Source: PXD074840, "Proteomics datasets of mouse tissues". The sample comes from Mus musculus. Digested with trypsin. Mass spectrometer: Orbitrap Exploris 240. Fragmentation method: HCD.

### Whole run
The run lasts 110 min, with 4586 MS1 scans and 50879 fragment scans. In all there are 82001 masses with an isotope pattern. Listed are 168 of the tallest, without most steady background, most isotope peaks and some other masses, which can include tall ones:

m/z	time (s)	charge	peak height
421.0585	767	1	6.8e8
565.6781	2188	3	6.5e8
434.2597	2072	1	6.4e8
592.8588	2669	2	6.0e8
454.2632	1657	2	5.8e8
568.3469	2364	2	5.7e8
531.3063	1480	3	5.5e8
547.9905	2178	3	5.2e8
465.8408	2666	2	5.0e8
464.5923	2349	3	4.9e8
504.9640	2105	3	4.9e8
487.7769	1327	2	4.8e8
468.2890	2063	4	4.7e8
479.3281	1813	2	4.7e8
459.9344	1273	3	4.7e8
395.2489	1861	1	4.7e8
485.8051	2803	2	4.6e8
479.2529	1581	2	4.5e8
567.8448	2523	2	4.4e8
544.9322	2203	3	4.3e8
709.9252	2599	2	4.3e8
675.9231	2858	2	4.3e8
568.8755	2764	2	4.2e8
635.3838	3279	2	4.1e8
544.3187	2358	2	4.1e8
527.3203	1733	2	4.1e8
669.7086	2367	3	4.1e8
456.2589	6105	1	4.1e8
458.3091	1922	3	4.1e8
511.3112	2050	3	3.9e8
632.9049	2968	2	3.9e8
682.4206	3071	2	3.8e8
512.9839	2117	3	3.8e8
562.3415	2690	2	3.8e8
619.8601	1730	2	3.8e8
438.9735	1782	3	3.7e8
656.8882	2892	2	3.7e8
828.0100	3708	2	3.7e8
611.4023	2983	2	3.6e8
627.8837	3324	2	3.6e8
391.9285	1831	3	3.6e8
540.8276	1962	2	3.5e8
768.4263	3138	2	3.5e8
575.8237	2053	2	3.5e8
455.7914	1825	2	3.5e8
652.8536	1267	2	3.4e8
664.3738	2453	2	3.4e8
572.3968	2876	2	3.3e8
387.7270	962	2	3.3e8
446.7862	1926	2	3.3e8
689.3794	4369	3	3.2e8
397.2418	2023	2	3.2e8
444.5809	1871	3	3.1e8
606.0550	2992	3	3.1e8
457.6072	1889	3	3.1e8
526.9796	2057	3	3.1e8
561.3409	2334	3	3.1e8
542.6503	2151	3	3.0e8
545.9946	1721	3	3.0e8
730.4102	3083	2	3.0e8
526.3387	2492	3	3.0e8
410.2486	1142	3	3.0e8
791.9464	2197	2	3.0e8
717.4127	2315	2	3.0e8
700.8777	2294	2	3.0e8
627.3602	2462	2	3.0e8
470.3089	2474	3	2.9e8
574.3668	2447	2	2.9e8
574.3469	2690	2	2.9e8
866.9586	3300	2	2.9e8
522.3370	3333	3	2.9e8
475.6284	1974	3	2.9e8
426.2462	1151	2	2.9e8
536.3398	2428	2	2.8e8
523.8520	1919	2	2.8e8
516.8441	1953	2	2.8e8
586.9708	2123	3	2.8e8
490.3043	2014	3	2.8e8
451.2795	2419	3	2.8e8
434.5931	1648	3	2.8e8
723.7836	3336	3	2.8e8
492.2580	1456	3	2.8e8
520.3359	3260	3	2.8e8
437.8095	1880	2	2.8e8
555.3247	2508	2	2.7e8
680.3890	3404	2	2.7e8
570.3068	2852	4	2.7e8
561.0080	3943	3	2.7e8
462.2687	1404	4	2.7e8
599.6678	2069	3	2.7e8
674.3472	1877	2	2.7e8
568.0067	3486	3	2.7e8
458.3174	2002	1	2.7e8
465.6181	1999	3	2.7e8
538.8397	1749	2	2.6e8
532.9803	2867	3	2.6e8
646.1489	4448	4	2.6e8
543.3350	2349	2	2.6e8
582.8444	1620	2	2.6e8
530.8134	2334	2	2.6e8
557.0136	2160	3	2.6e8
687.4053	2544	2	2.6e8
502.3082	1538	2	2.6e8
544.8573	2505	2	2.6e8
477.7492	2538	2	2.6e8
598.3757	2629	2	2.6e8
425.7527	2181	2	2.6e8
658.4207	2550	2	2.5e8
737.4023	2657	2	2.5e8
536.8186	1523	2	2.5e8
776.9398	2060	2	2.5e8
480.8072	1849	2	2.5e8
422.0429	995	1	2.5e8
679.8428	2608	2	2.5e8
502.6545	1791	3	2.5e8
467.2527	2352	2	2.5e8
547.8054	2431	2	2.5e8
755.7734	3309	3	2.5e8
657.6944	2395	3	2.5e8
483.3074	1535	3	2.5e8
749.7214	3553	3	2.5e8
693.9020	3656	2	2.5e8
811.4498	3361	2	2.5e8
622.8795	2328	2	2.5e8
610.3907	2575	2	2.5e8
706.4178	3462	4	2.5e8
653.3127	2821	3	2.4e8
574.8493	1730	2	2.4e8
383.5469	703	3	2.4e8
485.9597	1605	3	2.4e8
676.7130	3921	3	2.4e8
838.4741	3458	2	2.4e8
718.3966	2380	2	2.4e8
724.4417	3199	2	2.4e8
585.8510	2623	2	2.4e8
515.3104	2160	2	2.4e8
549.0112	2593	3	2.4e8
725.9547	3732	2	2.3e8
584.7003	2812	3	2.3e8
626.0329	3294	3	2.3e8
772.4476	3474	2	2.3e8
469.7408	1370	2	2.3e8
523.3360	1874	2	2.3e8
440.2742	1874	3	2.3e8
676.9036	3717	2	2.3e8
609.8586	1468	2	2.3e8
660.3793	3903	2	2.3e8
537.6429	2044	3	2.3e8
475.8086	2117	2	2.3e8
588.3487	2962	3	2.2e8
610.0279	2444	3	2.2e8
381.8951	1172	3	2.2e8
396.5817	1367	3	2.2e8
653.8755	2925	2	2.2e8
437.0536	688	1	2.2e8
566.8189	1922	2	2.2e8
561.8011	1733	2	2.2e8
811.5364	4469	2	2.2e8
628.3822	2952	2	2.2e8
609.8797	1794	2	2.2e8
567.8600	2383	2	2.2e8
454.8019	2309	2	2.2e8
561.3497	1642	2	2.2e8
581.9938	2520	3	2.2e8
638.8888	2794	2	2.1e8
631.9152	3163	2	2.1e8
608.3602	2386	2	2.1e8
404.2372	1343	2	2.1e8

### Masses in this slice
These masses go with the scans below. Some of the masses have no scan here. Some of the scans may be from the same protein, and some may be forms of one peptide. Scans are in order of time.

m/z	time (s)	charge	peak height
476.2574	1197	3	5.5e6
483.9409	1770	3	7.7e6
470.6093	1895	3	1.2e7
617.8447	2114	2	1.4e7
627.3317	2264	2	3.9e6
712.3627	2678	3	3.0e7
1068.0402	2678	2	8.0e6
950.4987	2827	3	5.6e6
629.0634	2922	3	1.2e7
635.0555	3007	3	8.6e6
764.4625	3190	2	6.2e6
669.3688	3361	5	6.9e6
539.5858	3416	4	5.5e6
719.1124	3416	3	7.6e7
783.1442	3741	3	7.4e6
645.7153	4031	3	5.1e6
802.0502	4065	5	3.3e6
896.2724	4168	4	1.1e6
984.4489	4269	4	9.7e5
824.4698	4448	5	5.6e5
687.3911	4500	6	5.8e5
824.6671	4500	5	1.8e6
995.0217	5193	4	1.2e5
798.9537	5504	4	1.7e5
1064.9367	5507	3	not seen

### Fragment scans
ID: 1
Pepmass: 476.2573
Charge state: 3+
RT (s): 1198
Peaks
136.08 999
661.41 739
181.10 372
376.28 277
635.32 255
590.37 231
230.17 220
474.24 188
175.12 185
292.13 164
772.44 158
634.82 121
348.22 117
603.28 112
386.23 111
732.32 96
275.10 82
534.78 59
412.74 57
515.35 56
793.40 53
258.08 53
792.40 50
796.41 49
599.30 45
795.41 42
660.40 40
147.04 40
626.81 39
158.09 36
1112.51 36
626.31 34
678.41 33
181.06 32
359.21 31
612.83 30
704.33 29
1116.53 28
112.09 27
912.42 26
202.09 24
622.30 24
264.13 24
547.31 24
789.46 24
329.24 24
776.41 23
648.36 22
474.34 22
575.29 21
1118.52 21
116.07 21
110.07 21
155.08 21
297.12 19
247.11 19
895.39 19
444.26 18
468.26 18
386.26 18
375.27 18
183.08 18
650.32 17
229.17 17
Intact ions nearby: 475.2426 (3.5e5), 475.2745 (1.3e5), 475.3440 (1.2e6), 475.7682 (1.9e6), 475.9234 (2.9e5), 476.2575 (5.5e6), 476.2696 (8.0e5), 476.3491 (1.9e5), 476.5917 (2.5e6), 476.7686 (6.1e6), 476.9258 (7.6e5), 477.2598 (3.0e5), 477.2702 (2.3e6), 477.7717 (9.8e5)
Sequences that fit:
1) [TMT6plex]-EDEEYK[TMT6plex]R: 99%
From: Acetyl-CoA acetyltransferase, mitochondrial (Acat1, Q8QZT1)
Fragment ions:
ion	m/z
immonium Y	136.08
whole tag	230.17
b2	474.24
y1	175.12
y3(2+)	348.22
b3	603.28
b4	732.32
y6(2+)	534.78
y4(2+)	412.74
y2-17	515.35
y1-17	158.09
y3-17	678.41
b1	359.21
a4	704.33
immonium R-17	112.09
a3	575.29
b5	895.39
y5-18(2+)	468.26

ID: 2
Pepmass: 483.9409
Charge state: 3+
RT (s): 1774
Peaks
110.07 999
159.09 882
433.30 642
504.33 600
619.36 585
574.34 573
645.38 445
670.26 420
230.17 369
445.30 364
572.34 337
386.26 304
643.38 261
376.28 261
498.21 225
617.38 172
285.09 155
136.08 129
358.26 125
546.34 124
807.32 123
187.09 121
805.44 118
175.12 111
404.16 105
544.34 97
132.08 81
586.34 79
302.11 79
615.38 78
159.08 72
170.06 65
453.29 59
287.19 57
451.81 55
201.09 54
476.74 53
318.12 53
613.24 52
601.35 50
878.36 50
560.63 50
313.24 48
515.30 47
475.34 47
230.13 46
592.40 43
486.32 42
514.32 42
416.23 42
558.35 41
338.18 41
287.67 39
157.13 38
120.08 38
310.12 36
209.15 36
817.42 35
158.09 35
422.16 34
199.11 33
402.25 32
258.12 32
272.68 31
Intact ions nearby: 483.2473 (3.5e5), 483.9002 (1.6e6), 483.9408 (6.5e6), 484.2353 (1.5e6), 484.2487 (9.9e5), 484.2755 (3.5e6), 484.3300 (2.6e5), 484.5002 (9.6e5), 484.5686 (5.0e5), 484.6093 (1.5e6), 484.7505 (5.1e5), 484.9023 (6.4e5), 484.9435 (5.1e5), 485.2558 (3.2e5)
Sequences that fit:
1) SK[TMT6plex]EAWDAGK[TMT6plex]: 95%
From: Acetyl-CoA acetyltransferase, mitochondrial (Acat1, Q8QZT1)
Fragment ions:
ion	m/z
immonium W	159.09
y2	433.30
y3	504.33
y4	619.36
b3	574.34
b4	645.38
whole tag	230.17
b2	445.30
y1	376.28
a4	617.38
y1-18	358.26
a3	546.34
y5	805.44
int(WD)	302.11
int(EA)	201.09
y4-18	601.35
int(AW-28)	230.13
y3-18	486.32
b5(2+)	416.23
int(K[TMT6plex]EA)	558.35
b3(2+)	287.67
int(AW)	258.12

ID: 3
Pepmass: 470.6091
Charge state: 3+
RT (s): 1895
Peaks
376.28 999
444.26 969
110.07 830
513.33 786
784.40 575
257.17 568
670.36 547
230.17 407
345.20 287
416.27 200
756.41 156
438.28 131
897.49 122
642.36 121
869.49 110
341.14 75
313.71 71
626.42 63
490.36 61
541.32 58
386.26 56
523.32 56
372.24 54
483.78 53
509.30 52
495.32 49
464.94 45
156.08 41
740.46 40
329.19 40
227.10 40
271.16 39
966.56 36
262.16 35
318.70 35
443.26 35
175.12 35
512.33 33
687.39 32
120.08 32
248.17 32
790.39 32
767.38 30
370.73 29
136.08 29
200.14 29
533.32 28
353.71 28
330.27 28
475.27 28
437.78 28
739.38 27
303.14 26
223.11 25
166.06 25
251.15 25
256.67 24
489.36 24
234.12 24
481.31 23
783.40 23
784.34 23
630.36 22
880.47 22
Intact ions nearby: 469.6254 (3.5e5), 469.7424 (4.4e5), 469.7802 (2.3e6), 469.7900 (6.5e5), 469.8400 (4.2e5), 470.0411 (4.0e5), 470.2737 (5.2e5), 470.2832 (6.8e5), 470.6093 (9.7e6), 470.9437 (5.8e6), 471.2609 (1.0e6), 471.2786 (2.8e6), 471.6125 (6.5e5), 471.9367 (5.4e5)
Sequences that fit:
1) [TMT6plex]-DVPENLHK[TMT6plex]: 99%
From: Endoribonuclease LACTB2 (Lactb2, Q99KR3)
Fragment ions:
ion	m/z
y1	376.28
b2	444.26
immonium H	110.07
y2	513.33
b5	784.40
y2(2+)	257.17
b4	670.36
whole tag	230.17
b1	345.20
a2	416.27
a5	756.41
b6	897.49
a4	642.36
a6	869.49
int(PEN)	341.14
y3(2+)	313.71
y3	626.42
b3	541.32
y6(2+)	483.78
y2-18	495.32
parent-17(3+)	464.94
y4	740.46
int(PE)	227.10
y6	966.56
b5-17	767.38
y4(2+)	370.73
y7(2+)	533.32
y6-17(2+)	475.27
int(LH)	251.15
b6-17	880.47

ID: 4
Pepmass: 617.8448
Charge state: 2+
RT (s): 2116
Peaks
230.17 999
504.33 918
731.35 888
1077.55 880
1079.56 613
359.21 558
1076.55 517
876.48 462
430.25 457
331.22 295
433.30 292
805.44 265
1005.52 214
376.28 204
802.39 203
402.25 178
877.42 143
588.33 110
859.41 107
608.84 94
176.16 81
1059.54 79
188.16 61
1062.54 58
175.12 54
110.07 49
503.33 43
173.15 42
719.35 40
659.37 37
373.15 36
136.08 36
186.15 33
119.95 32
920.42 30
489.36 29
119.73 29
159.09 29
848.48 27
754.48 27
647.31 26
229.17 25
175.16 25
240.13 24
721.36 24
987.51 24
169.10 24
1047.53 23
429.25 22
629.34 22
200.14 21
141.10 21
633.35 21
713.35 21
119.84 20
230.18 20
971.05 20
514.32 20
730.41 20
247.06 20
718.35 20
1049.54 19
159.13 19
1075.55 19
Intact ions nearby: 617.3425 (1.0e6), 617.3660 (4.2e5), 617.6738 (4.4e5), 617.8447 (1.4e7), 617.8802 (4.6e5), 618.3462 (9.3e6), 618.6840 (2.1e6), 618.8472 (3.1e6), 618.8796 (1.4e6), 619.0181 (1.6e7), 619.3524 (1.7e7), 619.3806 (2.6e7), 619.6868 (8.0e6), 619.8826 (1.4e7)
Relative to scan 2, the neutral mass is about 215.13 Da lighter. Recurring here: scan 2's y1, y2, y3 and y5. Shifted by that mass: that scan's b3 to 359.21 (b1 here), b4 to 430.25 (b2 here).
Sequences that fit:
1) [TMT6plex]-EAWDAGK[TMT6plex]: 95%
From: Acetyl-CoA acetyltransferase, mitochondrial (Acat1, Q8QZT1)
Fragment ions:
ion	m/z
whole tag	230.17
y3	504.33
b4	731.35
b1	359.21
y6	876.48
b2	430.25
a1	331.22
y2	433.30
y5	805.44
y1	376.28
b5	802.39
a2	402.25
a3	588.33
b6	859.41
parent-18(2+)	608.84
int(AWD)	373.15
immonium W	159.09
b4-18	713.35

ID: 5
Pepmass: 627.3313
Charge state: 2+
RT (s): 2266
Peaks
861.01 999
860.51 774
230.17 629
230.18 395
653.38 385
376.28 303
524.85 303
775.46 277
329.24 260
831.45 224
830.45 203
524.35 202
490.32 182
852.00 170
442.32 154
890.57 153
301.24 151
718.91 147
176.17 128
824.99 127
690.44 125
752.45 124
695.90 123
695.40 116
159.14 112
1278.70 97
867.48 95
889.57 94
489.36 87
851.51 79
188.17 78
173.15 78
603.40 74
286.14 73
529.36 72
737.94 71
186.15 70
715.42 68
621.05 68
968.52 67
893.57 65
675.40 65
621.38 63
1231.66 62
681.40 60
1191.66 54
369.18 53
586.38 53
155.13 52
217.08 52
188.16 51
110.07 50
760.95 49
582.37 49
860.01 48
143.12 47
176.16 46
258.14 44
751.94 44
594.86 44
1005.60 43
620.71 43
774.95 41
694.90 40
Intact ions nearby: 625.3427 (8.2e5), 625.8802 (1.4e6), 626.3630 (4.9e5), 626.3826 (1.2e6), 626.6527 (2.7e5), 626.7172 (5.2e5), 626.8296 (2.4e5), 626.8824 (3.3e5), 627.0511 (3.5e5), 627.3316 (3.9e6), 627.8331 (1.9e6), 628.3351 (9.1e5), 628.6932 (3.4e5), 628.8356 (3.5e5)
Sequences that fit:
1) DGLTDVYNK[TMT6plex]: 90%
From: Acetyl-CoA acetyltransferase, mitochondrial (Acat1, Q8QZT1)
Fragment ions:
ion	m/z
whole tag	230.17
y3	653.38
y1	376.28
y2	490.32
y4	752.45
y5	867.48
b3	286.14
y6	968.52
b4-18	369.18
a3	258.14

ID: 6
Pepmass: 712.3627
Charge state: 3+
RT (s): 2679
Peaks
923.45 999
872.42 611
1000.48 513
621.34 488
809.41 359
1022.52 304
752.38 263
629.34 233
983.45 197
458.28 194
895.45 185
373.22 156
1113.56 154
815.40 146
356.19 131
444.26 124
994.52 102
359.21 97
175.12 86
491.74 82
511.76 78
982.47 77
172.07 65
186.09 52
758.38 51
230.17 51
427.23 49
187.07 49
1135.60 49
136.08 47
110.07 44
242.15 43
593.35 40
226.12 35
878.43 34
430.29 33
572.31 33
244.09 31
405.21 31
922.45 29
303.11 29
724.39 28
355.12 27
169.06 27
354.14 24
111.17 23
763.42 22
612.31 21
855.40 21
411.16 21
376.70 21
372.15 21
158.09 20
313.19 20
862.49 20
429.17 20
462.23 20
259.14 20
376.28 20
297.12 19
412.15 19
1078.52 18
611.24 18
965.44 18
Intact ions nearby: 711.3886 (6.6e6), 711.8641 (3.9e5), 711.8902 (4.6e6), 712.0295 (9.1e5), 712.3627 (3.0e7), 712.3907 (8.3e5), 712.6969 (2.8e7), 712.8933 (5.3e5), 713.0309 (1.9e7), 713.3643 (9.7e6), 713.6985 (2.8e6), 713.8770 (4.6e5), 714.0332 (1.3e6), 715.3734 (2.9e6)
Sequences that fit:
1) [TMT6plex]-EVYMGNVIQGGEGQAPTR: 99%
From: Acetyl-CoA acetyltransferase, mitochondrial (Acat1, Q8QZT1)
Fragment ions:
ion	m/z
b6	923.45
y9	872.42
y10	1000.48
b3	621.34
b5	809.41
b7	1022.52
b4	752.38
y6	629.34
y10-17	983.45
b2	458.28
a6	895.45
y3	373.22
y11	1113.56
y8	815.40
y3-17	356.19
y4	444.26
a7	994.52
b1	359.21
y1	175.12
y10-18(2+)	491.74
y10-18	982.47
int(GN)	172.07
int(QG)	186.09
y7	758.38
whole tag	230.17
y4-17	427.23
int(GE)	187.07
b8	1135.60
immonium Y	136.08
int(IQ)	242.15
a3	593.35
a2	430.29
y5	572.31
int(GGE)	244.09
int(MGN)	303.11
a4	724.39
int(GE-18)	169.06
y6-17	612.31
y9-17	855.40
int(QGGE)	372.15
y1-17	158.09
y2-17	259.14

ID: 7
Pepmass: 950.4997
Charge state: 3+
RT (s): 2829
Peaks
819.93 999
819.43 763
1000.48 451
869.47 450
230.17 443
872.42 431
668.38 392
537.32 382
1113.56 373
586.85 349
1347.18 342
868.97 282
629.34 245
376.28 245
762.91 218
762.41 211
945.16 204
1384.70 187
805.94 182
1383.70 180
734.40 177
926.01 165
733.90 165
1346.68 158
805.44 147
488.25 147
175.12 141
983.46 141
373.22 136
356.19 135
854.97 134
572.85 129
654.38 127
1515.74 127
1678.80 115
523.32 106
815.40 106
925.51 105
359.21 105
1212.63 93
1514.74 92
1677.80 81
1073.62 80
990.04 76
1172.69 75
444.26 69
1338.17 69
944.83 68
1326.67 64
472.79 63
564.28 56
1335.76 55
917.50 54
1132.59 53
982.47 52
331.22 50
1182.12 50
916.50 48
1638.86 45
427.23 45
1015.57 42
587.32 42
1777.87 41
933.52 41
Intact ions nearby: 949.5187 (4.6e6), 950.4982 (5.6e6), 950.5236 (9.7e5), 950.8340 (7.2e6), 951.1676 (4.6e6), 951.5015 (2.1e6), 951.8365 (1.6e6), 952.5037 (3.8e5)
Against scan 6, the neutral mass is about 714.41 Da heavier. The peaks in common include scan 6's y1, y3, y4, y6, y8, y9, y10 and y11. Moved by the same mass: that scan's b2 to 1172.69 (b6 here), b3 to 1335.76 (b7 here).
Sequences that fit:
1) [TMT6plex]-EEVK[TMT6plex]EVYMGNVIQGGEGQAPTR: 99%
From: Acetyl-CoA acetyltransferase, mitochondrial (Acat1, Q8QZT1)
Fragment ions:
ion	m/z
b10(2+) 13C	819.93
b10(2+)	819.43
y10	1000.48
b11(2+) 13C	869.47
whole tag	230.17
y9	872.42
b7(2+)	668.38
b5(2+)	537.32
y11	1113.56
b6(2+)	586.85
b11(2+)	868.97
y6	629.34
b9(2+) 13C	762.91
b9(2+)	762.41
parent-17(3+) 13C	945.16
y14 13C	1384.70
y14	1383.70
b8(2+) 13C	734.40
b12(2+) 13C	926.01
b8(2+)	733.90
b2	488.25
y1	175.12
y10-17	983.46
y3	373.22
y3-17	356.19
y15 13C	1515.74
y16 13C	1678.80
y8	815.40
b12(2+)	925.51
b1	359.21
y12	1212.63
y15	1514.74
y16	1677.80
b5	1073.62
b6	1172.69
y4	444.26
parent-17(3+)	944.83
y13	1326.67
b4(2+)	472.79
b7	1335.76
y10-18	982.47
a1	331.22
b12-18(2+)	916.50
y4-17	427.23
b3	587.32

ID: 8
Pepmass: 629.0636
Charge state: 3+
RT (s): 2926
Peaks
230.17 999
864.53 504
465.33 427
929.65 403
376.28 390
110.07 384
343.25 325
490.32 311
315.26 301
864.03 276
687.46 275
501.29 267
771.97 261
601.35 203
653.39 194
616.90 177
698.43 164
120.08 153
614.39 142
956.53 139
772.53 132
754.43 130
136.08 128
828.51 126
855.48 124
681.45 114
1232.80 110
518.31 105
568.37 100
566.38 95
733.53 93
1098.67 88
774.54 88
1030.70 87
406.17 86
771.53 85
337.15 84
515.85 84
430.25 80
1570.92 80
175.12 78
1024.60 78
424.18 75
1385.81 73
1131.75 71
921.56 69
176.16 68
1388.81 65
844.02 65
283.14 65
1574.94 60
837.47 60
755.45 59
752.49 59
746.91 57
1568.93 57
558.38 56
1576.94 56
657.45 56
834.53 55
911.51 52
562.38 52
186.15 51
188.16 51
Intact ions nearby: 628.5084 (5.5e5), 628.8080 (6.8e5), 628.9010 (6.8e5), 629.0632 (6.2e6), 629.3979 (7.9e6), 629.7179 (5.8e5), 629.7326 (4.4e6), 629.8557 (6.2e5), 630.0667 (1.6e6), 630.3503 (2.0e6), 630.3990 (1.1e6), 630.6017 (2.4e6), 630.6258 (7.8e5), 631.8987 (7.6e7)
Sequences that fit:
1) [TMT6plex]-IFYTTTPVK[TMT6plex]K[TMT6plex]: 99%
From: Endoribonuclease LACTB2 (Lactb2, Q99KR3)
Fragment ions:
ion	m/z
whole tag	230.17
y4(2+)	465.33
y4	929.65
y1	376.28
b1	343.25
b2	490.32
a1	315.26
y9(2+)	771.97
b3	653.39
y7(2+)	616.90
y8(2+)	698.43
immonium F	120.08
b6	956.53
b4	754.43
immonium Y	136.08
b5	855.48
y7	1232.80
y6(2+)	566.38
y2	733.53
y5	1030.70
y5(2+)	515.85
y6	1131.75
b5-18	837.47

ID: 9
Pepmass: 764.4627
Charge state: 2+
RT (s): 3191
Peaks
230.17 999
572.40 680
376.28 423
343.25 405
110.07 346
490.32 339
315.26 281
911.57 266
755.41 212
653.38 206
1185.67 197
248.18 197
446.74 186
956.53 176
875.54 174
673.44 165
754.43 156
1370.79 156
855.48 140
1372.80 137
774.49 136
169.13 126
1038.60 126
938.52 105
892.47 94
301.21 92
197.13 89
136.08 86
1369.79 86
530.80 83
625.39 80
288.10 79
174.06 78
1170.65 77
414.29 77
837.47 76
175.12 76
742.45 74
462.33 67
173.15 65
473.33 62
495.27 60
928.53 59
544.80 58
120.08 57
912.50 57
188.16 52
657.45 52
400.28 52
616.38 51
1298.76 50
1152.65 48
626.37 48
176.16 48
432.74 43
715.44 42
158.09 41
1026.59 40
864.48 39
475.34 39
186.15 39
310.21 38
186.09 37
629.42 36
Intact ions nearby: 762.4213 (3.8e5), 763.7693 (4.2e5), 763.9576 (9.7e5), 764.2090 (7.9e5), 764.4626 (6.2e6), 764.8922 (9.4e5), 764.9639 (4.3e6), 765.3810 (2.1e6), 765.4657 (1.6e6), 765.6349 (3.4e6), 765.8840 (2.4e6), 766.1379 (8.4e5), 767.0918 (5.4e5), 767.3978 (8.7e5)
Relative to scan 8, the neutral mass is about 357.26 Da lighter. The peaks in common include scan 8's b1, b2, b3, b4, b5, b6 and y1. Shifted by that mass: scan 8's y4 to 572.40 (y3 here), y5 to 673.44 (y4 here), y6 to 774.49 (y5 here), y7 to 875.54 (y6 here).
Sequences that fit:
1) [TMT6plex]-IFYTTTPVK[TMT6plex]: 99%
From: Endoribonuclease LACTB2 (Lactb2, Q99KR3)
Fragment ions:
ion	m/z
whole tag	230.17
y3	572.40
y1	376.28
b1	343.25
b2	490.32
a1	315.26
b3	653.38
y8	1185.67
b6	956.53
y6	875.54
y4	673.44
b4	754.43
b5	855.48
y5	774.49
int(PV-28)	169.13
y7	1038.60
b6-18	938.52
int(PV)	197.13
immonium Y	136.08
a3	625.39
b5-18	837.47
a2	462.33
a6	928.53
immonium F	120.08
b8	1152.65
y2	475.34

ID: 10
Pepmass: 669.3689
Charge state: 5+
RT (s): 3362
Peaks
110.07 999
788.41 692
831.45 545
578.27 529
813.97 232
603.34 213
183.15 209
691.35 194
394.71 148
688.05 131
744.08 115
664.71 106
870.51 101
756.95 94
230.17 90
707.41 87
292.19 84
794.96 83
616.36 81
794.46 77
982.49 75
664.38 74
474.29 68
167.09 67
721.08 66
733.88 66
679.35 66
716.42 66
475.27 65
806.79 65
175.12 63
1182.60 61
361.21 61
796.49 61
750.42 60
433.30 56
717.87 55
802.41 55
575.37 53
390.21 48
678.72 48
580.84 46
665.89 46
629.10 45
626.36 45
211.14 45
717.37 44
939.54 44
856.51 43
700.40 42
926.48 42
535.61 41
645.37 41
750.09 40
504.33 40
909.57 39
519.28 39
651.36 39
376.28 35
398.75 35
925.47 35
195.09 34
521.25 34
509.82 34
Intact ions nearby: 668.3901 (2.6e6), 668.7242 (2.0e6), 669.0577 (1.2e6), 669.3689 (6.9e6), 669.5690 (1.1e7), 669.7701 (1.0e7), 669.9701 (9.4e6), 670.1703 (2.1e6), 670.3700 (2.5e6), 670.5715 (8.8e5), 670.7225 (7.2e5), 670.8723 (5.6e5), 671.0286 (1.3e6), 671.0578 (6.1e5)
Sequences that fit:
1) [TMT6plex]-MLEIDPQK[TMT6plex]VNIHGGAVSLGHPIGMSGAR: 99%
From: Acetyl-CoA acetyltransferase, mitochondrial (Acat1, Q8QZT1)
Fragment ions:
ion	m/z
immonium H	110.07
y8	788.41
b5	831.45
y6	578.27
b10(2+)	813.97
b3	603.34
int(PI-28)	183.15
y7	691.35
y8(2+)	394.71
b15(3+)	688.05
b14(3+) 13C	664.71
b11(2+)	870.51
b9(2+)	756.95
whole tag	230.17
b8(2+)	707.41
y10	982.49
b14(3+)	664.38
b2	474.29
int(HG-28)	167.09
b16(3+)	721.08
y16(2+)	733.88
b4	716.42
b19(3+)	806.79
y1	175.12
y12	1182.60
b1	361.21
int(PQK[TMT6plex]VN)	796.49
b17(3+) 13C	750.42
y17(2+)	802.41
y4	390.21
b12(3+)	626.36
int(PI)	211.14
b13(3+)	645.37
b17(3+)	750.09
int(PQK[TMT6plex]VNI)	909.57
y9	925.47
int(HG)	195.09
y5	521.25

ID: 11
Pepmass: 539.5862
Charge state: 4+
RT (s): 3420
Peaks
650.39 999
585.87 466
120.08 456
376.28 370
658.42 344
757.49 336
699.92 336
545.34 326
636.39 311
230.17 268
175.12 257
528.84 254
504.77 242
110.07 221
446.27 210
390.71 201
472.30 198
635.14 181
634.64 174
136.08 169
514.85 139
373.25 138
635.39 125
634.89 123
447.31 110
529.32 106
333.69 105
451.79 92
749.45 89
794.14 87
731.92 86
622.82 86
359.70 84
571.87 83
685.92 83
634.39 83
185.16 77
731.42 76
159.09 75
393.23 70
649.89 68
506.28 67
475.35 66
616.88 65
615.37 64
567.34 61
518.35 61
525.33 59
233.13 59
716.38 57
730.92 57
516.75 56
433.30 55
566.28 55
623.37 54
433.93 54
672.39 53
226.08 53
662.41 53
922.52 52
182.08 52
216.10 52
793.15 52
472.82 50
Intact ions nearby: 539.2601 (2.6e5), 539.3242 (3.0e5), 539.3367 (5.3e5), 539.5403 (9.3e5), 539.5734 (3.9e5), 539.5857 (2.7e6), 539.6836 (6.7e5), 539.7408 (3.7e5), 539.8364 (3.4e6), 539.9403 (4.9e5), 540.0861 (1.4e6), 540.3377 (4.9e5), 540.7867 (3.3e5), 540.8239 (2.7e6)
Sequences that fit:
1) [TMT6plex]-ASK[TMT6plex]PTLNEVVIVSAIR: 99%
From: Acetyl-CoA acetyltransferase, mitochondrial (Acat1, Q8QZT1)
Fragment ions:
ion	m/z
b8(2+)	650.39
b7(2+)	585.87
y6	658.42
y7	757.49
b9(2+)	699.92
y5	545.34
whole tag	230.17
y1	175.12
b6(2+)	528.84
y4	446.27
b5(2+)	472.30
b3(2+)	373.25
b10(2+)	749.45

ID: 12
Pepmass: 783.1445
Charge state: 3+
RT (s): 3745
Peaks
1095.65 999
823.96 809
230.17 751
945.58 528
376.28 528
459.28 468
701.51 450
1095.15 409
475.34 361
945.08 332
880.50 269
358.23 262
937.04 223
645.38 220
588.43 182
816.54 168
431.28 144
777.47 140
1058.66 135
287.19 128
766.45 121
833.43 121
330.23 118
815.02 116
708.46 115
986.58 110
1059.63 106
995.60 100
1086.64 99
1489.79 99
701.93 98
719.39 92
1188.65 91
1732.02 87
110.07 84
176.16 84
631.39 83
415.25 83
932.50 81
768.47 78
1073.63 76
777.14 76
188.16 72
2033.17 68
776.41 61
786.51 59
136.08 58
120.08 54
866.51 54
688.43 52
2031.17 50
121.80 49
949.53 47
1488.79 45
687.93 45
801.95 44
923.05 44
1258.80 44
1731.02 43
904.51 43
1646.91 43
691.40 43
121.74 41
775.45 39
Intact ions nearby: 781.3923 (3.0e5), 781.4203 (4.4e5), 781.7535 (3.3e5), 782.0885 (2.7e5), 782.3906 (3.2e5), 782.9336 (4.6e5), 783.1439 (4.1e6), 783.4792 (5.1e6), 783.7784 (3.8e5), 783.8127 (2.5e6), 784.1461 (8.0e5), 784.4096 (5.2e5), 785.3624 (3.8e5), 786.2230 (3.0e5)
Sequences that fit:
1) [TMT6plex]-GATPYGGVK[TMT6plex]LEDLIVK[TMT6plex]: 99%
From: Acetyl-CoA acetyltransferase, mitochondrial (Acat1, Q8QZT1)
Fragment ions:
ion	m/z
b12(2+)	823.96
whole tag	230.17
y6	945.58
y1	376.28
b3	459.28
y4	701.51
y2	475.34
y13(2+)	945.08
b13(2+)	880.50
b2	358.23
b14(2+)	937.04
b9(2+)	645.38
y3	588.43
y5	816.54
a3	431.28
parent-17(3+)	777.47
y7	1058.66
b1	287.19
b11(2+)	766.45
b7	833.43
a2	330.23
y11(2+)	815.02
y8(2+)	708.46
b15(2+)	986.58
y14(2+)	995.60
b10(2+)	701.93
b5	719.39
b8	932.50
parent-18(3+)	777.14
b6	776.41
y10(2+)	786.51
immonium Y	136.08
a8	904.51
b12	1646.91
a5	691.40

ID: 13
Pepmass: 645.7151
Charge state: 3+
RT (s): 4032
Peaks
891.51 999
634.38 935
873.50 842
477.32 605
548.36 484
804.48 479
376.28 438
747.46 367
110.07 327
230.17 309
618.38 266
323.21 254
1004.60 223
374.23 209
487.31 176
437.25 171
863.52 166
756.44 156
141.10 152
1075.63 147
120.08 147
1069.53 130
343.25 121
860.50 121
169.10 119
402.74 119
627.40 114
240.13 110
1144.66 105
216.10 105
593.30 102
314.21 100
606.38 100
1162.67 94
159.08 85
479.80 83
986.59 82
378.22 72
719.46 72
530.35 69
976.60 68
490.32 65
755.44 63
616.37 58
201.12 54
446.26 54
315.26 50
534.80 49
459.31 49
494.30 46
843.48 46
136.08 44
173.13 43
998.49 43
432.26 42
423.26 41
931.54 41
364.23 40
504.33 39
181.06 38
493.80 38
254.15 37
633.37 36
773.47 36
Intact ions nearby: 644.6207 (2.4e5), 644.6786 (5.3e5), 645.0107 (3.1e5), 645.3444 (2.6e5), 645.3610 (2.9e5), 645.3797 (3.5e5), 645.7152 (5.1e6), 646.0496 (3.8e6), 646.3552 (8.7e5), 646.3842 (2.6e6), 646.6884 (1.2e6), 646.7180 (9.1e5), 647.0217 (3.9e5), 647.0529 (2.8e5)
Sequences that fit:
1) [TMT6plex]-IGSFLGSLASQPATK[TMT6plex]: 99%
From: Acetyl-CoA acetyltransferase, mitochondrial (Acat1, Q8QZT1)
Fragment ions:
ion	m/z
b7	891.51
b4	634.38
b7-18	873.50
y2	477.32
y3	548.36
b6	804.48
y1	376.28
b5	747.46
whole tag	230.17
y4(2+)	323.21
b8	1004.60
b3	487.31
a7	863.52
y5-17	756.44
int(PA-28)	141.10
b9	1075.63
immonium F	120.08
b1	343.25
y6	860.50
int(PA)	169.10
y4-18	627.40
b10-18	1144.66
int(SQ)	216.10
y4-18(2+)	314.21
a4	606.38
b10	1162.67
int(AS)	159.08
b8-18	986.59
a5	719.46
y3-18	530.35
a8	976.60
b4-18	616.37
int(SL)	201.12
a1	315.26
a3	459.31
y6-17	843.48
int(SL-28)	173.13
y7	931.54
y5	773.47

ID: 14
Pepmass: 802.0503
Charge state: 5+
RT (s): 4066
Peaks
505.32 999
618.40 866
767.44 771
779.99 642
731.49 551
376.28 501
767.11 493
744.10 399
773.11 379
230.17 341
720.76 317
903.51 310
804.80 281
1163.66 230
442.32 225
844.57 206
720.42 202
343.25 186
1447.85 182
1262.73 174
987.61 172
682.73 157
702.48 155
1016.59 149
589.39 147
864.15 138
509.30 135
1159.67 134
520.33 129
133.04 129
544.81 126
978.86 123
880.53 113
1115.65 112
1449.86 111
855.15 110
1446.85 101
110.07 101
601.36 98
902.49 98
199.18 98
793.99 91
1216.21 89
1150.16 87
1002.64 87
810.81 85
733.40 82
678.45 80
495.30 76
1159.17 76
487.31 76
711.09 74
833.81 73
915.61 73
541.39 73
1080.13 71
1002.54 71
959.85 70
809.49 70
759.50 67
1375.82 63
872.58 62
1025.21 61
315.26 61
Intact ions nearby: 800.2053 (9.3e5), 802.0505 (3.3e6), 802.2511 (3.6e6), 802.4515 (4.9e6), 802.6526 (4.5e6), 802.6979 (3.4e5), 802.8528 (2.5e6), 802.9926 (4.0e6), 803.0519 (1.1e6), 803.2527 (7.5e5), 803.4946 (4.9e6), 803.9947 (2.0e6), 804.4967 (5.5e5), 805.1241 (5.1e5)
Sequences that fit:
1) [TMT6plex]-IVVHMAHALK[TMT6plex]PGEFGLASIC[Carbamidomethyl]N[Deamidated]GGGGASALLIEK[TMT6plex]: 80%
From: Acetyl-CoA acetyltransferase, mitochondrial (Acat1, Q8QZT1), if the peptide is right
Fragment ions:
ion	m/z
y2	505.32
y3	618.40
b10(2+)	779.99
y4	731.49
y1	376.28
b17(3+)	744.10
b18(3+)	773.11
whole tag	230.17
b16(3+) 13C	720.76
b2	442.32
y5	844.57
b16(3+)	720.42
b1	343.25
b15(3+)	682.73
b20(3+)	864.15
b7(2+)	509.30
b18(2+) 13C	1159.67
b10(3+)	520.33
immonium C(cam)	133.04
b8(2+)	544.81
b6	880.53
b17(2+)	1115.65
immonium H	110.07
b9(2+)	601.36
b21(3+)	902.49
b18-18(2+)	1150.16
y7	1002.64
b19(3+)	810.81
b4	678.45
b18(2+)	1159.17
y2-18	487.31
y6	915.61
b3	541.39
b16(2+)	1080.13
b5	809.49
a1	315.26

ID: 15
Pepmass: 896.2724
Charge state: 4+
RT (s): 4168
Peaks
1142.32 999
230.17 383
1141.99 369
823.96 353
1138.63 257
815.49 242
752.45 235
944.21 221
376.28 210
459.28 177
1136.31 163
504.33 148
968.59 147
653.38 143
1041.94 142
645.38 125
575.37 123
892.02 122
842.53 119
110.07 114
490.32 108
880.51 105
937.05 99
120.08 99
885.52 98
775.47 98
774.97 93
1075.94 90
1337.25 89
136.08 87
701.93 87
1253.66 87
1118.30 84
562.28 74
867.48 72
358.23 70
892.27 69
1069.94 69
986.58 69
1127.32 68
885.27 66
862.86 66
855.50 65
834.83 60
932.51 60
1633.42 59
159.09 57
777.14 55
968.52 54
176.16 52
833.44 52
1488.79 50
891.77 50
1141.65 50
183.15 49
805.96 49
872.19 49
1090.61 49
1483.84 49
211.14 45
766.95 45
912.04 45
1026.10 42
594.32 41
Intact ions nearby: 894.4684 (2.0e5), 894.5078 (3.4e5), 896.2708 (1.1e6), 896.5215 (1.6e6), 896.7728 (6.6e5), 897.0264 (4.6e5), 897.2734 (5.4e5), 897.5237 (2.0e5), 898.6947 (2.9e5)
Against scan 12, the neutral mass is about 1234.65 Da heavier. The peaks in common include scan 12's b8, b9(2+), b10(2+), b12(2+), b13(2+), b14(2+), b15(2+) and y1.
Sequences that fit:
1) [TMT6plex]-GATPYGGVK[TMT6plex]LEDLIVK[TMT6plex]DGLTDVYNK[TMT6plex]: 99%
From: Acetyl-CoA acetyltransferase, mitochondrial (Acat1, Q8QZT1)
Fragment ions:
ion	m/z
whole tag	230.17
b12(2+)	823.96
y8	1138.63
b17(3+)	815.49
y4	752.45
b21(3+)	944.21
y1	376.28
b3	459.28
y3	653.38
y22(3+)	1041.94
b9(2+)	645.38
parent-17(4+)	892.02
y2	490.32
b13(2+)	880.51
b14(2+)	937.05
immonium Y	136.08
b10(2+)	701.93
y9	1253.66
y5	867.48
b2	358.23
parent-17(4+) 13C	892.27
b15(2+)	986.58
y11(2+)	855.50
b8	932.51
b16(3+)	777.14
y6	968.52
b7	833.44
parent-18(4+)	891.77
y10(2+)	805.96
b19(3+)	872.19
y15(2+)	1090.61
y12(2+)	912.04
y14(2+)	1026.10

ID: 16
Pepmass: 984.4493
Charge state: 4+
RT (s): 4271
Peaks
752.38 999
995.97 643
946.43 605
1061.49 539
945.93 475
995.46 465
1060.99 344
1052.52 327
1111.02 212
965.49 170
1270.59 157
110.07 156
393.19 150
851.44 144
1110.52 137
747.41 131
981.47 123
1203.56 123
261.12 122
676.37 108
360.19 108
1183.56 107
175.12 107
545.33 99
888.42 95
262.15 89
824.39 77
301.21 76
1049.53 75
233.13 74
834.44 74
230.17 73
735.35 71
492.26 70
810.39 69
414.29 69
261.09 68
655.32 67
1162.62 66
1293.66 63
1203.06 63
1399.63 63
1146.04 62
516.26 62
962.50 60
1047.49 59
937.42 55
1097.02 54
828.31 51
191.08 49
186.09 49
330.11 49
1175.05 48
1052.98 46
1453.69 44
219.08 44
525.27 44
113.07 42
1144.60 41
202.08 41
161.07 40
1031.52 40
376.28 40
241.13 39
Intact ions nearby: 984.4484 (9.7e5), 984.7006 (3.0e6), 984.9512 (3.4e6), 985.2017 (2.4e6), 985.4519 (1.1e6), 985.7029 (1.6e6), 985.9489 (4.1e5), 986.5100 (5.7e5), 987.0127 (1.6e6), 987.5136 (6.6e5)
Sequences that fit:
1) [TMT6plex]-AIMMASQSLMC[Carbamidomethyl]GHQDVMVAGGMESMSNVPYVMSR: 99%
From: Acetyl-CoA acetyltransferase, mitochondrial (Acat1, Q8QZT1)
Fragment ions:
ion	m/z
y6	752.38
b16(2+) 13C	995.97
b15(2+) 13C	946.43
b17(2+) 13C	1061.49
b15(2+)	945.93
b16(2+)	995.46
b17(2+)	1060.99
y9	1052.52
b18(2+) 13C	1111.02
y8	965.49
y11	1270.59
immonium H	110.07
y3	393.19
y7	851.44
b18(2+)	1110.52
b5	747.41
b21(2+) 13C	1203.56
int(PY)	261.12
b4	676.37
int(VPY)	360.19
y10	1183.56
y1	175.12
b3	545.33
b14(2+)	888.42
y2	262.15
b13(2+)	824.39
b1	301.21
b8	1049.53
int(PY-28)	233.13
b6	834.44
whole tag	230.17
y6-17	735.35
y4	492.26
b2	414.29
int(ME)	261.09
y5	655.32
b9	1162.62
b10	1293.66
b21(2+)	1203.06
y12	1399.63
b19(2+)	1146.04
b7	962.50
b15-17(2+)	937.42
int(SM-28)	191.08
int(AGG)	186.09
b11	1453.69
int(SM)	219.08
b9-18	1144.60
int(SN)	202.08
b8-18	1031.52

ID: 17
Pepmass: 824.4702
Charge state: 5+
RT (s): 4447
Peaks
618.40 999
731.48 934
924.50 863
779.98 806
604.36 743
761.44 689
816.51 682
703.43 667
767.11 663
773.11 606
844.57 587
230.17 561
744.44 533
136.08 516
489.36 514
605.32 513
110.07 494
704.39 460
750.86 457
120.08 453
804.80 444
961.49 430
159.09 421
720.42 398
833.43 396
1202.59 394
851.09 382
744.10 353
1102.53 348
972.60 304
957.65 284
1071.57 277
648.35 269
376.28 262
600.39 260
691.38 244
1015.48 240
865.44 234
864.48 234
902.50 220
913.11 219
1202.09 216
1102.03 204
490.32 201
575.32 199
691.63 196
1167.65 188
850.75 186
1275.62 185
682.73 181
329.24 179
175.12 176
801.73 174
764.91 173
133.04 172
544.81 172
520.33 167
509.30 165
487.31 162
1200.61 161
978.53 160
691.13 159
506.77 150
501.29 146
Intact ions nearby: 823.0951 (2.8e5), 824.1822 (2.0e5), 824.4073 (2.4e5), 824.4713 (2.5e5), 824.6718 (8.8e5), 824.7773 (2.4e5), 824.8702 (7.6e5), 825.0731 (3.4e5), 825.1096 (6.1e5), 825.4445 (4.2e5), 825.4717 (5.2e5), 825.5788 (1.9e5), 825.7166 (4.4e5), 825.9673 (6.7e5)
Sequences that fit:
1) [TMT6plex]-IVVHMAHALK[TMT6plex]PGEFGLASIC[Carbamidomethyl]NGGGGASALLIEK[TMT6plex]L: 90%
From: Acetyl-CoA acetyltransferase, mitochondrial (Acat1, Q8QZT1)
Fragment ions:
ion	m/z
y3	618.40
y4	731.48
b10(2+)	779.98
b18(3+)	773.11
y5	844.57
whole tag	230.17
b17(3+) 13C	744.44
y2	489.36
immonium H	110.07
immonium F	120.08
b16(3+)	720.42
b17(3+)	744.10
y6	957.65
y3-18	600.39
b31(3+)	1167.65
b15(3+)	682.73
immonium C(cam)	133.04
b8(2+)	544.81
b10(3+)	520.33
b7(2+)	509.30
Likely interfering peptide: [TMT6plex]-NFNVEQISGYWFSIAEASDEREK[TMT6plex]IEEHGSMR (5+, m/z 824.21): y1 175.12, b3 605.32, b4 704.39, b5 833.43, b6 961.49

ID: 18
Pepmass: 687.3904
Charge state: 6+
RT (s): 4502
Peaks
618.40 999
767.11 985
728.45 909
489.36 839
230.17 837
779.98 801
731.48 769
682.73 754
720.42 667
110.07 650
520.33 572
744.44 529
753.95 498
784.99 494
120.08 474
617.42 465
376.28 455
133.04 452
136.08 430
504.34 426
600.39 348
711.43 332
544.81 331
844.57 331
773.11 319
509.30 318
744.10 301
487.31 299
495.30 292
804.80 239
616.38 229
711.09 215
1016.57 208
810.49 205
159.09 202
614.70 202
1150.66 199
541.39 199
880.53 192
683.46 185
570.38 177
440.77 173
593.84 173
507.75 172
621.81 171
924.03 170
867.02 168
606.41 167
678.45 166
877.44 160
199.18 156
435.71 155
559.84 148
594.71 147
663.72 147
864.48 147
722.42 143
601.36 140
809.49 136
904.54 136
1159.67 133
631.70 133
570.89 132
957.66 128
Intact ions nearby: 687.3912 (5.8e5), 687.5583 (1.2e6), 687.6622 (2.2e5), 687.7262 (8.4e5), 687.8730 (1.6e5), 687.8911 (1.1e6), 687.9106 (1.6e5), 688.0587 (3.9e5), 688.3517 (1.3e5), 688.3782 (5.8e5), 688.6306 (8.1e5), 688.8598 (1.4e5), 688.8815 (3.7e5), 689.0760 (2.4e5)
Compared with scan 17, the neutral mass is about 0.98 Da heavier. The peaks in common include scan 17's b16(3+), b17(3+), b18(3+), y2, y3, y4, y5 and y6.
Sequences that fit:
1) [TMT6plex]-IVVHMAHALK[TMT6plex]PGEFGLASIC[Carbamidomethyl]N[Deamidated]GGGGASALLIEK[TMT6plex]L: 90%
From: Acetyl-CoA acetyltransferase, mitochondrial (Acat1, Q8QZT1)
Fragment ions:
ion	m/z
y3	618.40
y2	489.36
whole tag	230.17
b10(2+)	779.98
y4	731.48
b15(3+)	682.73
b16(3+)	720.42
immonium H	110.07
b10(3+)	520.33
b17(3+) 13C	744.44
immonium F	120.08
immonium C(cam)	133.04
y3-18	600.39
b8(2+)	544.81
y5	844.57
b18(3+)	773.11
b7(2+)	509.30
b17(3+)	744.10
int(EK[TMT6plex])	487.31
b13(3+)	614.70
b3	541.39
b6	880.53
b6(2+)	440.77
b4	678.45
b14(3+)	663.72
b9(2+)	601.36
b5	809.49
y6	957.66

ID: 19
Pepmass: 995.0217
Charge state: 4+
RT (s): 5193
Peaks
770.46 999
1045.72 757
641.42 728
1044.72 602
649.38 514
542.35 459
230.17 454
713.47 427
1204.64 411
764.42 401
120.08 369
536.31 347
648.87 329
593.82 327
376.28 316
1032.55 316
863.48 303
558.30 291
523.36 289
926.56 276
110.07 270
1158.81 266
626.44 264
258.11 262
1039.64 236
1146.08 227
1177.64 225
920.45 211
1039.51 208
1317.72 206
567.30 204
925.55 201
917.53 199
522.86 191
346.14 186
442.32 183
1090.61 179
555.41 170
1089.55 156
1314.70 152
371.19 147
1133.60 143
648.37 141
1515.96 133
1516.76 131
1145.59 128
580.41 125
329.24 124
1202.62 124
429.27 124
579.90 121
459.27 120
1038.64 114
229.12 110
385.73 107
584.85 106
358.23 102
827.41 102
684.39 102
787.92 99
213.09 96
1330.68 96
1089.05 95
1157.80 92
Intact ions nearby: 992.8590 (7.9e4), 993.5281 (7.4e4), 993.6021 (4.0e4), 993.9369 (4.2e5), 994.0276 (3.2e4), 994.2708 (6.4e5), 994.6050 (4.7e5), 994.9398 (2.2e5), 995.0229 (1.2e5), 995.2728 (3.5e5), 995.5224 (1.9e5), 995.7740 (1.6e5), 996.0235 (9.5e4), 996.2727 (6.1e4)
Sequences that fit:
1) [TMT6plex]-QALVEFDTAIQEILVTHWHSDHSGGIVDIC[Carbamidomethyl]K[TMT6plex]: 99%
From: Endoribonuclease LACTB2 (Lactb2, Q99KR3)
Fragment ions:
ion	m/z
b5	770.46
b4	641.42
b3	542.35
whole tag	230.17
b9	1204.64
y4	764.42
immonium F	120.08
y2	536.31
y1	376.28
b7	1032.55
y5	863.48
immonium H	110.07
int(QE)	258.11
y18(2+) 13C	1146.08
y9	1177.64
y14(2+)	920.45
y16(2+)	1039.51
b10	1317.72
b6	917.53
y8	1090.61
y17(2+) 13C	1089.55
y10	1314.70
int(IQE)	371.19
b8	1133.60
y12	1516.76
y18(2+)	1145.59
b2	429.27
int(VE)	229.12
b1	358.23
y13(2+)	827.41
y21(2+)	1330.68
y17(2+)	1089.05
Likely interfering peptide: [TMT6plex]-VLLASPDLQEAVEEVLPTLK[TMT6plex]K[TMT6plex] (3+, m/z 993.94): b2 442.32, b3 555.41, b4 626.44, b5 713.47, b7 925.55, b8 1038.64, y5 1044.72, y6 1157.80

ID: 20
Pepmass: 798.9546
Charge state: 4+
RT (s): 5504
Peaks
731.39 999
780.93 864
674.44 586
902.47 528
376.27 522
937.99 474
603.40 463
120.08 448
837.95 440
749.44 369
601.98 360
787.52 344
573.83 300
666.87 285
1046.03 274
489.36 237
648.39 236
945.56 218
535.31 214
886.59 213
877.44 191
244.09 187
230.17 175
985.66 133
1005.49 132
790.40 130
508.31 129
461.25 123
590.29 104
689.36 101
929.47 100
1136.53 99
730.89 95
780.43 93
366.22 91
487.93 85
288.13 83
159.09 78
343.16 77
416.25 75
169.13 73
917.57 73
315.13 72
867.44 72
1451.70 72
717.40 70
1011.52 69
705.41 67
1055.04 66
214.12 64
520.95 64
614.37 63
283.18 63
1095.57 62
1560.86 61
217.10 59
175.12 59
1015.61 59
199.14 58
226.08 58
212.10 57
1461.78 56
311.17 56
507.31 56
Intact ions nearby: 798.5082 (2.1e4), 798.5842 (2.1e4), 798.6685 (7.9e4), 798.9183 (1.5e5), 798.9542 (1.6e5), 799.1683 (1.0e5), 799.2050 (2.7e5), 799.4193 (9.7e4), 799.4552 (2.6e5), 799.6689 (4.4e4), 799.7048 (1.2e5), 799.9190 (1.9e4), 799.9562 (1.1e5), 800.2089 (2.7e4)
Sequences that fit:
1) [TMT6plex]-K[TMT6plex]EDIAMWEVNEAFSVVVLANIK[TMT6plex]: 99%
From: Acetyl-CoA acetyltransferase, mitochondrial (Acat1, Q8QZT1)
Fragment ions:
ion	m/z
b8(2+)	731.39
b9(2+)	780.93
y4	674.44
b11(2+)	902.47
y1	376.27
b12(2+)	937.99
y3	603.40
immonium F	120.08
b10(2+)	837.95
y5	787.52
b6(2+)	573.83
b7(2+)	666.87
b14-18(2+)	1046.03
y2	489.36
y6	886.59
int(NE)	244.09
whole tag	230.17
y7	985.66
b5(2+)	508.31
b12-17(2+)	929.47
immonium W	159.09
int(EVN)	343.16
b3(2+)	416.25
int(NEA)	315.13
b13(2+)	1011.52
b14(2+)	1055.04
int(VN)	214.12
b15-18(2+)	1095.57
b9	1560.86
b5	1015.61
int(VV)	199.14
int(NE-18)	226.08
b8	1461.78
Likely interfering peptide: [TMT6plex]-ASFITPVPGGVGPMTVAMLMQSTVESAQR (4+, m/z 798.67): y1 175.12, y4 461.25, b3 535.31, y5 590.29, b4 648.39, y6 689.36, b5 749.44, y7 790.40, y8 877.44, b7 945.56, y9 1005.49, y10 1136.53, y13 1451.70

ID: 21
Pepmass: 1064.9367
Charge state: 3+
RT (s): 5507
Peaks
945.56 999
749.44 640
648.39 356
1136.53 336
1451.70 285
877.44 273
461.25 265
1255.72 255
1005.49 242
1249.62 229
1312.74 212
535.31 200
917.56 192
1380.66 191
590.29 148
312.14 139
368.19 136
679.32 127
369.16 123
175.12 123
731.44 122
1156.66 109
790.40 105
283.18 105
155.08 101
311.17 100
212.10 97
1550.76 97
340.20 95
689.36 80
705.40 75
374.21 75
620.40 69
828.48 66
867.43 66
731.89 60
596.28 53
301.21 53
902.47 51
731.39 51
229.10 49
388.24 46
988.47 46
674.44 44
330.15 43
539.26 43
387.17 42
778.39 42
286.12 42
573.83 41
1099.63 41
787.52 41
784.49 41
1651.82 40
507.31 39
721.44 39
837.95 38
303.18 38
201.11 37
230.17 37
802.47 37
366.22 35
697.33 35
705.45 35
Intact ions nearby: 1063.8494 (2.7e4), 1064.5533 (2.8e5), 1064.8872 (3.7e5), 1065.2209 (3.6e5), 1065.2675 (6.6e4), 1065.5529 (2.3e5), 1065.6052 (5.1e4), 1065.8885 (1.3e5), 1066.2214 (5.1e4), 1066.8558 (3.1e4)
Same neutral mass as scan 20, in a different charge state and at about the same time. The peaks in common include scan 20's b6(2+), b8(2+), b10(2+), b11(2+), y4 and y5.
Sequences that fit:
1) [TMT6plex]-K[TMT6plex]EDIAMWEVNEAFSVVVLANIK[TMT6plex]: 90%
From: Acetyl-CoA acetyltransferase, mitochondrial (Acat1, Q8QZT1)
Fragment ions:
ion	m/z
b8(2+) 13C	731.89
b11(2+)	902.47
b8(2+)	731.39
y4	674.44
b6(2+)	573.83
y5	787.52
b10(2+)	837.95
whole tag	230.17
Likely interfering peptide: [TMT6plex]-ASFITPVPGGVGPMTVAMLMQSTVESAQR (3+, m/z 1064.55): y1 175.12, y2 303.18, y3 374.21, b2 388.24, y4 461.25, b3 535.31, y5 590.29, b4 648.39, y6 689.36, b5 749.44, y7 790.40, y8 877.44, b7 945.56, y9 1005.49, b9 1099.63, y10 1136.53, b10 1156.66, y11 1249.62, b11 1255.72, b12 1312.74, y12 1380.66, y13 1451.70, y14 1550.76, y15 1651.82

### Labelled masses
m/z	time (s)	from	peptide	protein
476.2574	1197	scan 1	[TMT6plex]-EDEEYK[TMT6plex]R	Acat1
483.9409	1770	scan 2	SK[TMT6plex]EAWDAGK[TMT6plex]	Acat1
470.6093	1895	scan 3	[TMT6plex]-DVPENLHK[TMT6plex]	Lactb2
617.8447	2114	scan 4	[TMT6plex]-EAWDAGK[TMT6plex]	Acat1
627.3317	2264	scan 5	DGLTDVYNK[TMT6plex]	Acat1
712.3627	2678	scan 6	[TMT6plex]-EVYMGNVIQGGEGQAPTR	Acat1
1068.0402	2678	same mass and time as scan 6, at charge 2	[TMT6plex]-EVYMGNVIQGGEGQAPTR	Acat1
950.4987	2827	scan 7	[TMT6plex]-EEVK[TMT6plex]EVYMGNVIQGGEGQAPTR	Acat1
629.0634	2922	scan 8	[TMT6plex]-IFYTTTPVK[TMT6plex]K[TMT6plex]	Lactb2
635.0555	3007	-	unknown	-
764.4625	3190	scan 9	[TMT6plex]-IFYTTTPVK[TMT6plex]	Lactb2
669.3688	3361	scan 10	[TMT6plex]-MLEIDPQK[TMT6plex]VNIHGGAVSLGHPIGMSGAR	Acat1
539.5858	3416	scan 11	[TMT6plex]-ASK[TMT6plex]PTLNEVVIVSAIR	Acat1
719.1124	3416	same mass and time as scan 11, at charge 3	[TMT6plex]-ASK[TMT6plex]PTLNEVVIVSAIR	Acat1
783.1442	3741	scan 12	[TMT6plex]-GATPYGGVK[TMT6plex]LEDLIVK[TMT6plex]	Acat1
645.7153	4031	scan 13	[TMT6plex]-IGSFLGSLASQPATK[TMT6plex]	Acat1
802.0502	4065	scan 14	[TMT6plex]-IVVHMAHALK[TMT6plex]PGEFGLASIC[Carbamidomethyl]N[Deamidated]GGGGASALLIEK[TMT6plex] (uncertain)	Acat1, if the peptide is right
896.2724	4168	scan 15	[TMT6plex]-GATPYGGVK[TMT6plex]LEDLIVK[TMT6plex]DGLTDVYNK[TMT6plex]	Acat1
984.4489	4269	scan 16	[TMT6plex]-AIMMASQSLMC[Carbamidomethyl]GHQDVMVAGGMESMSNVPYVMSR	Acat1
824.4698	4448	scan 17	[TMT6plex]-IVVHMAHALK[TMT6plex]PGEFGLASIC[Carbamidomethyl]NGGGGASALLIEK[TMT6plex]L	Acat1
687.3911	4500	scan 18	[TMT6plex]-IVVHMAHALK[TMT6plex]PGEFGLASIC[Carbamidomethyl]N[Deamidated]GGGGASALLIEK[TMT6plex]L	Acat1
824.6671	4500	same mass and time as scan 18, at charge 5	[TMT6plex]-IVVHMAHALK[TMT6plex]PGEFGLASIC[Carbamidomethyl]N[Deamidated]GGGGASALLIEK[TMT6plex]L	Acat1
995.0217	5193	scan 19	[TMT6plex]-QALVEFDTAIQEILVTHWHSDHSGGIVDIC[Carbamidomethyl]K[TMT6plex]	Lactb2
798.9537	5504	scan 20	[TMT6plex]-K[TMT6plex]EDIAMWEVNEAFSVVVLANIK[TMT6plex]	Acat1
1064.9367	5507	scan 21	[TMT6plex]-K[TMT6plex]EDIAMWEVNEAFSVVVLANIK[TMT6plex]	Acat1

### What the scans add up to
- Scans 1, 2, 4, 5, 6, 7, 10, 11, 12, 13, 15, 16, 17, 18, 20 and 21: 14 peptides of Acetyl-CoA acetyltransferase, mitochondrial (Acat1, Q8QZT1). These scans cover residues 31-46, 49-63, 81-102, 129-187, 219-227, 249-255 and 341-424 of its 424 residues. Scan 14 may belong here too.
- Scans 3, 8, 9 and 19: 4 peptides of Endoribonuclease LACTB2 (Lactb2, Q99KR3). These scans cover residues 61-91, 248-255 and 274-283 of its 288 residues.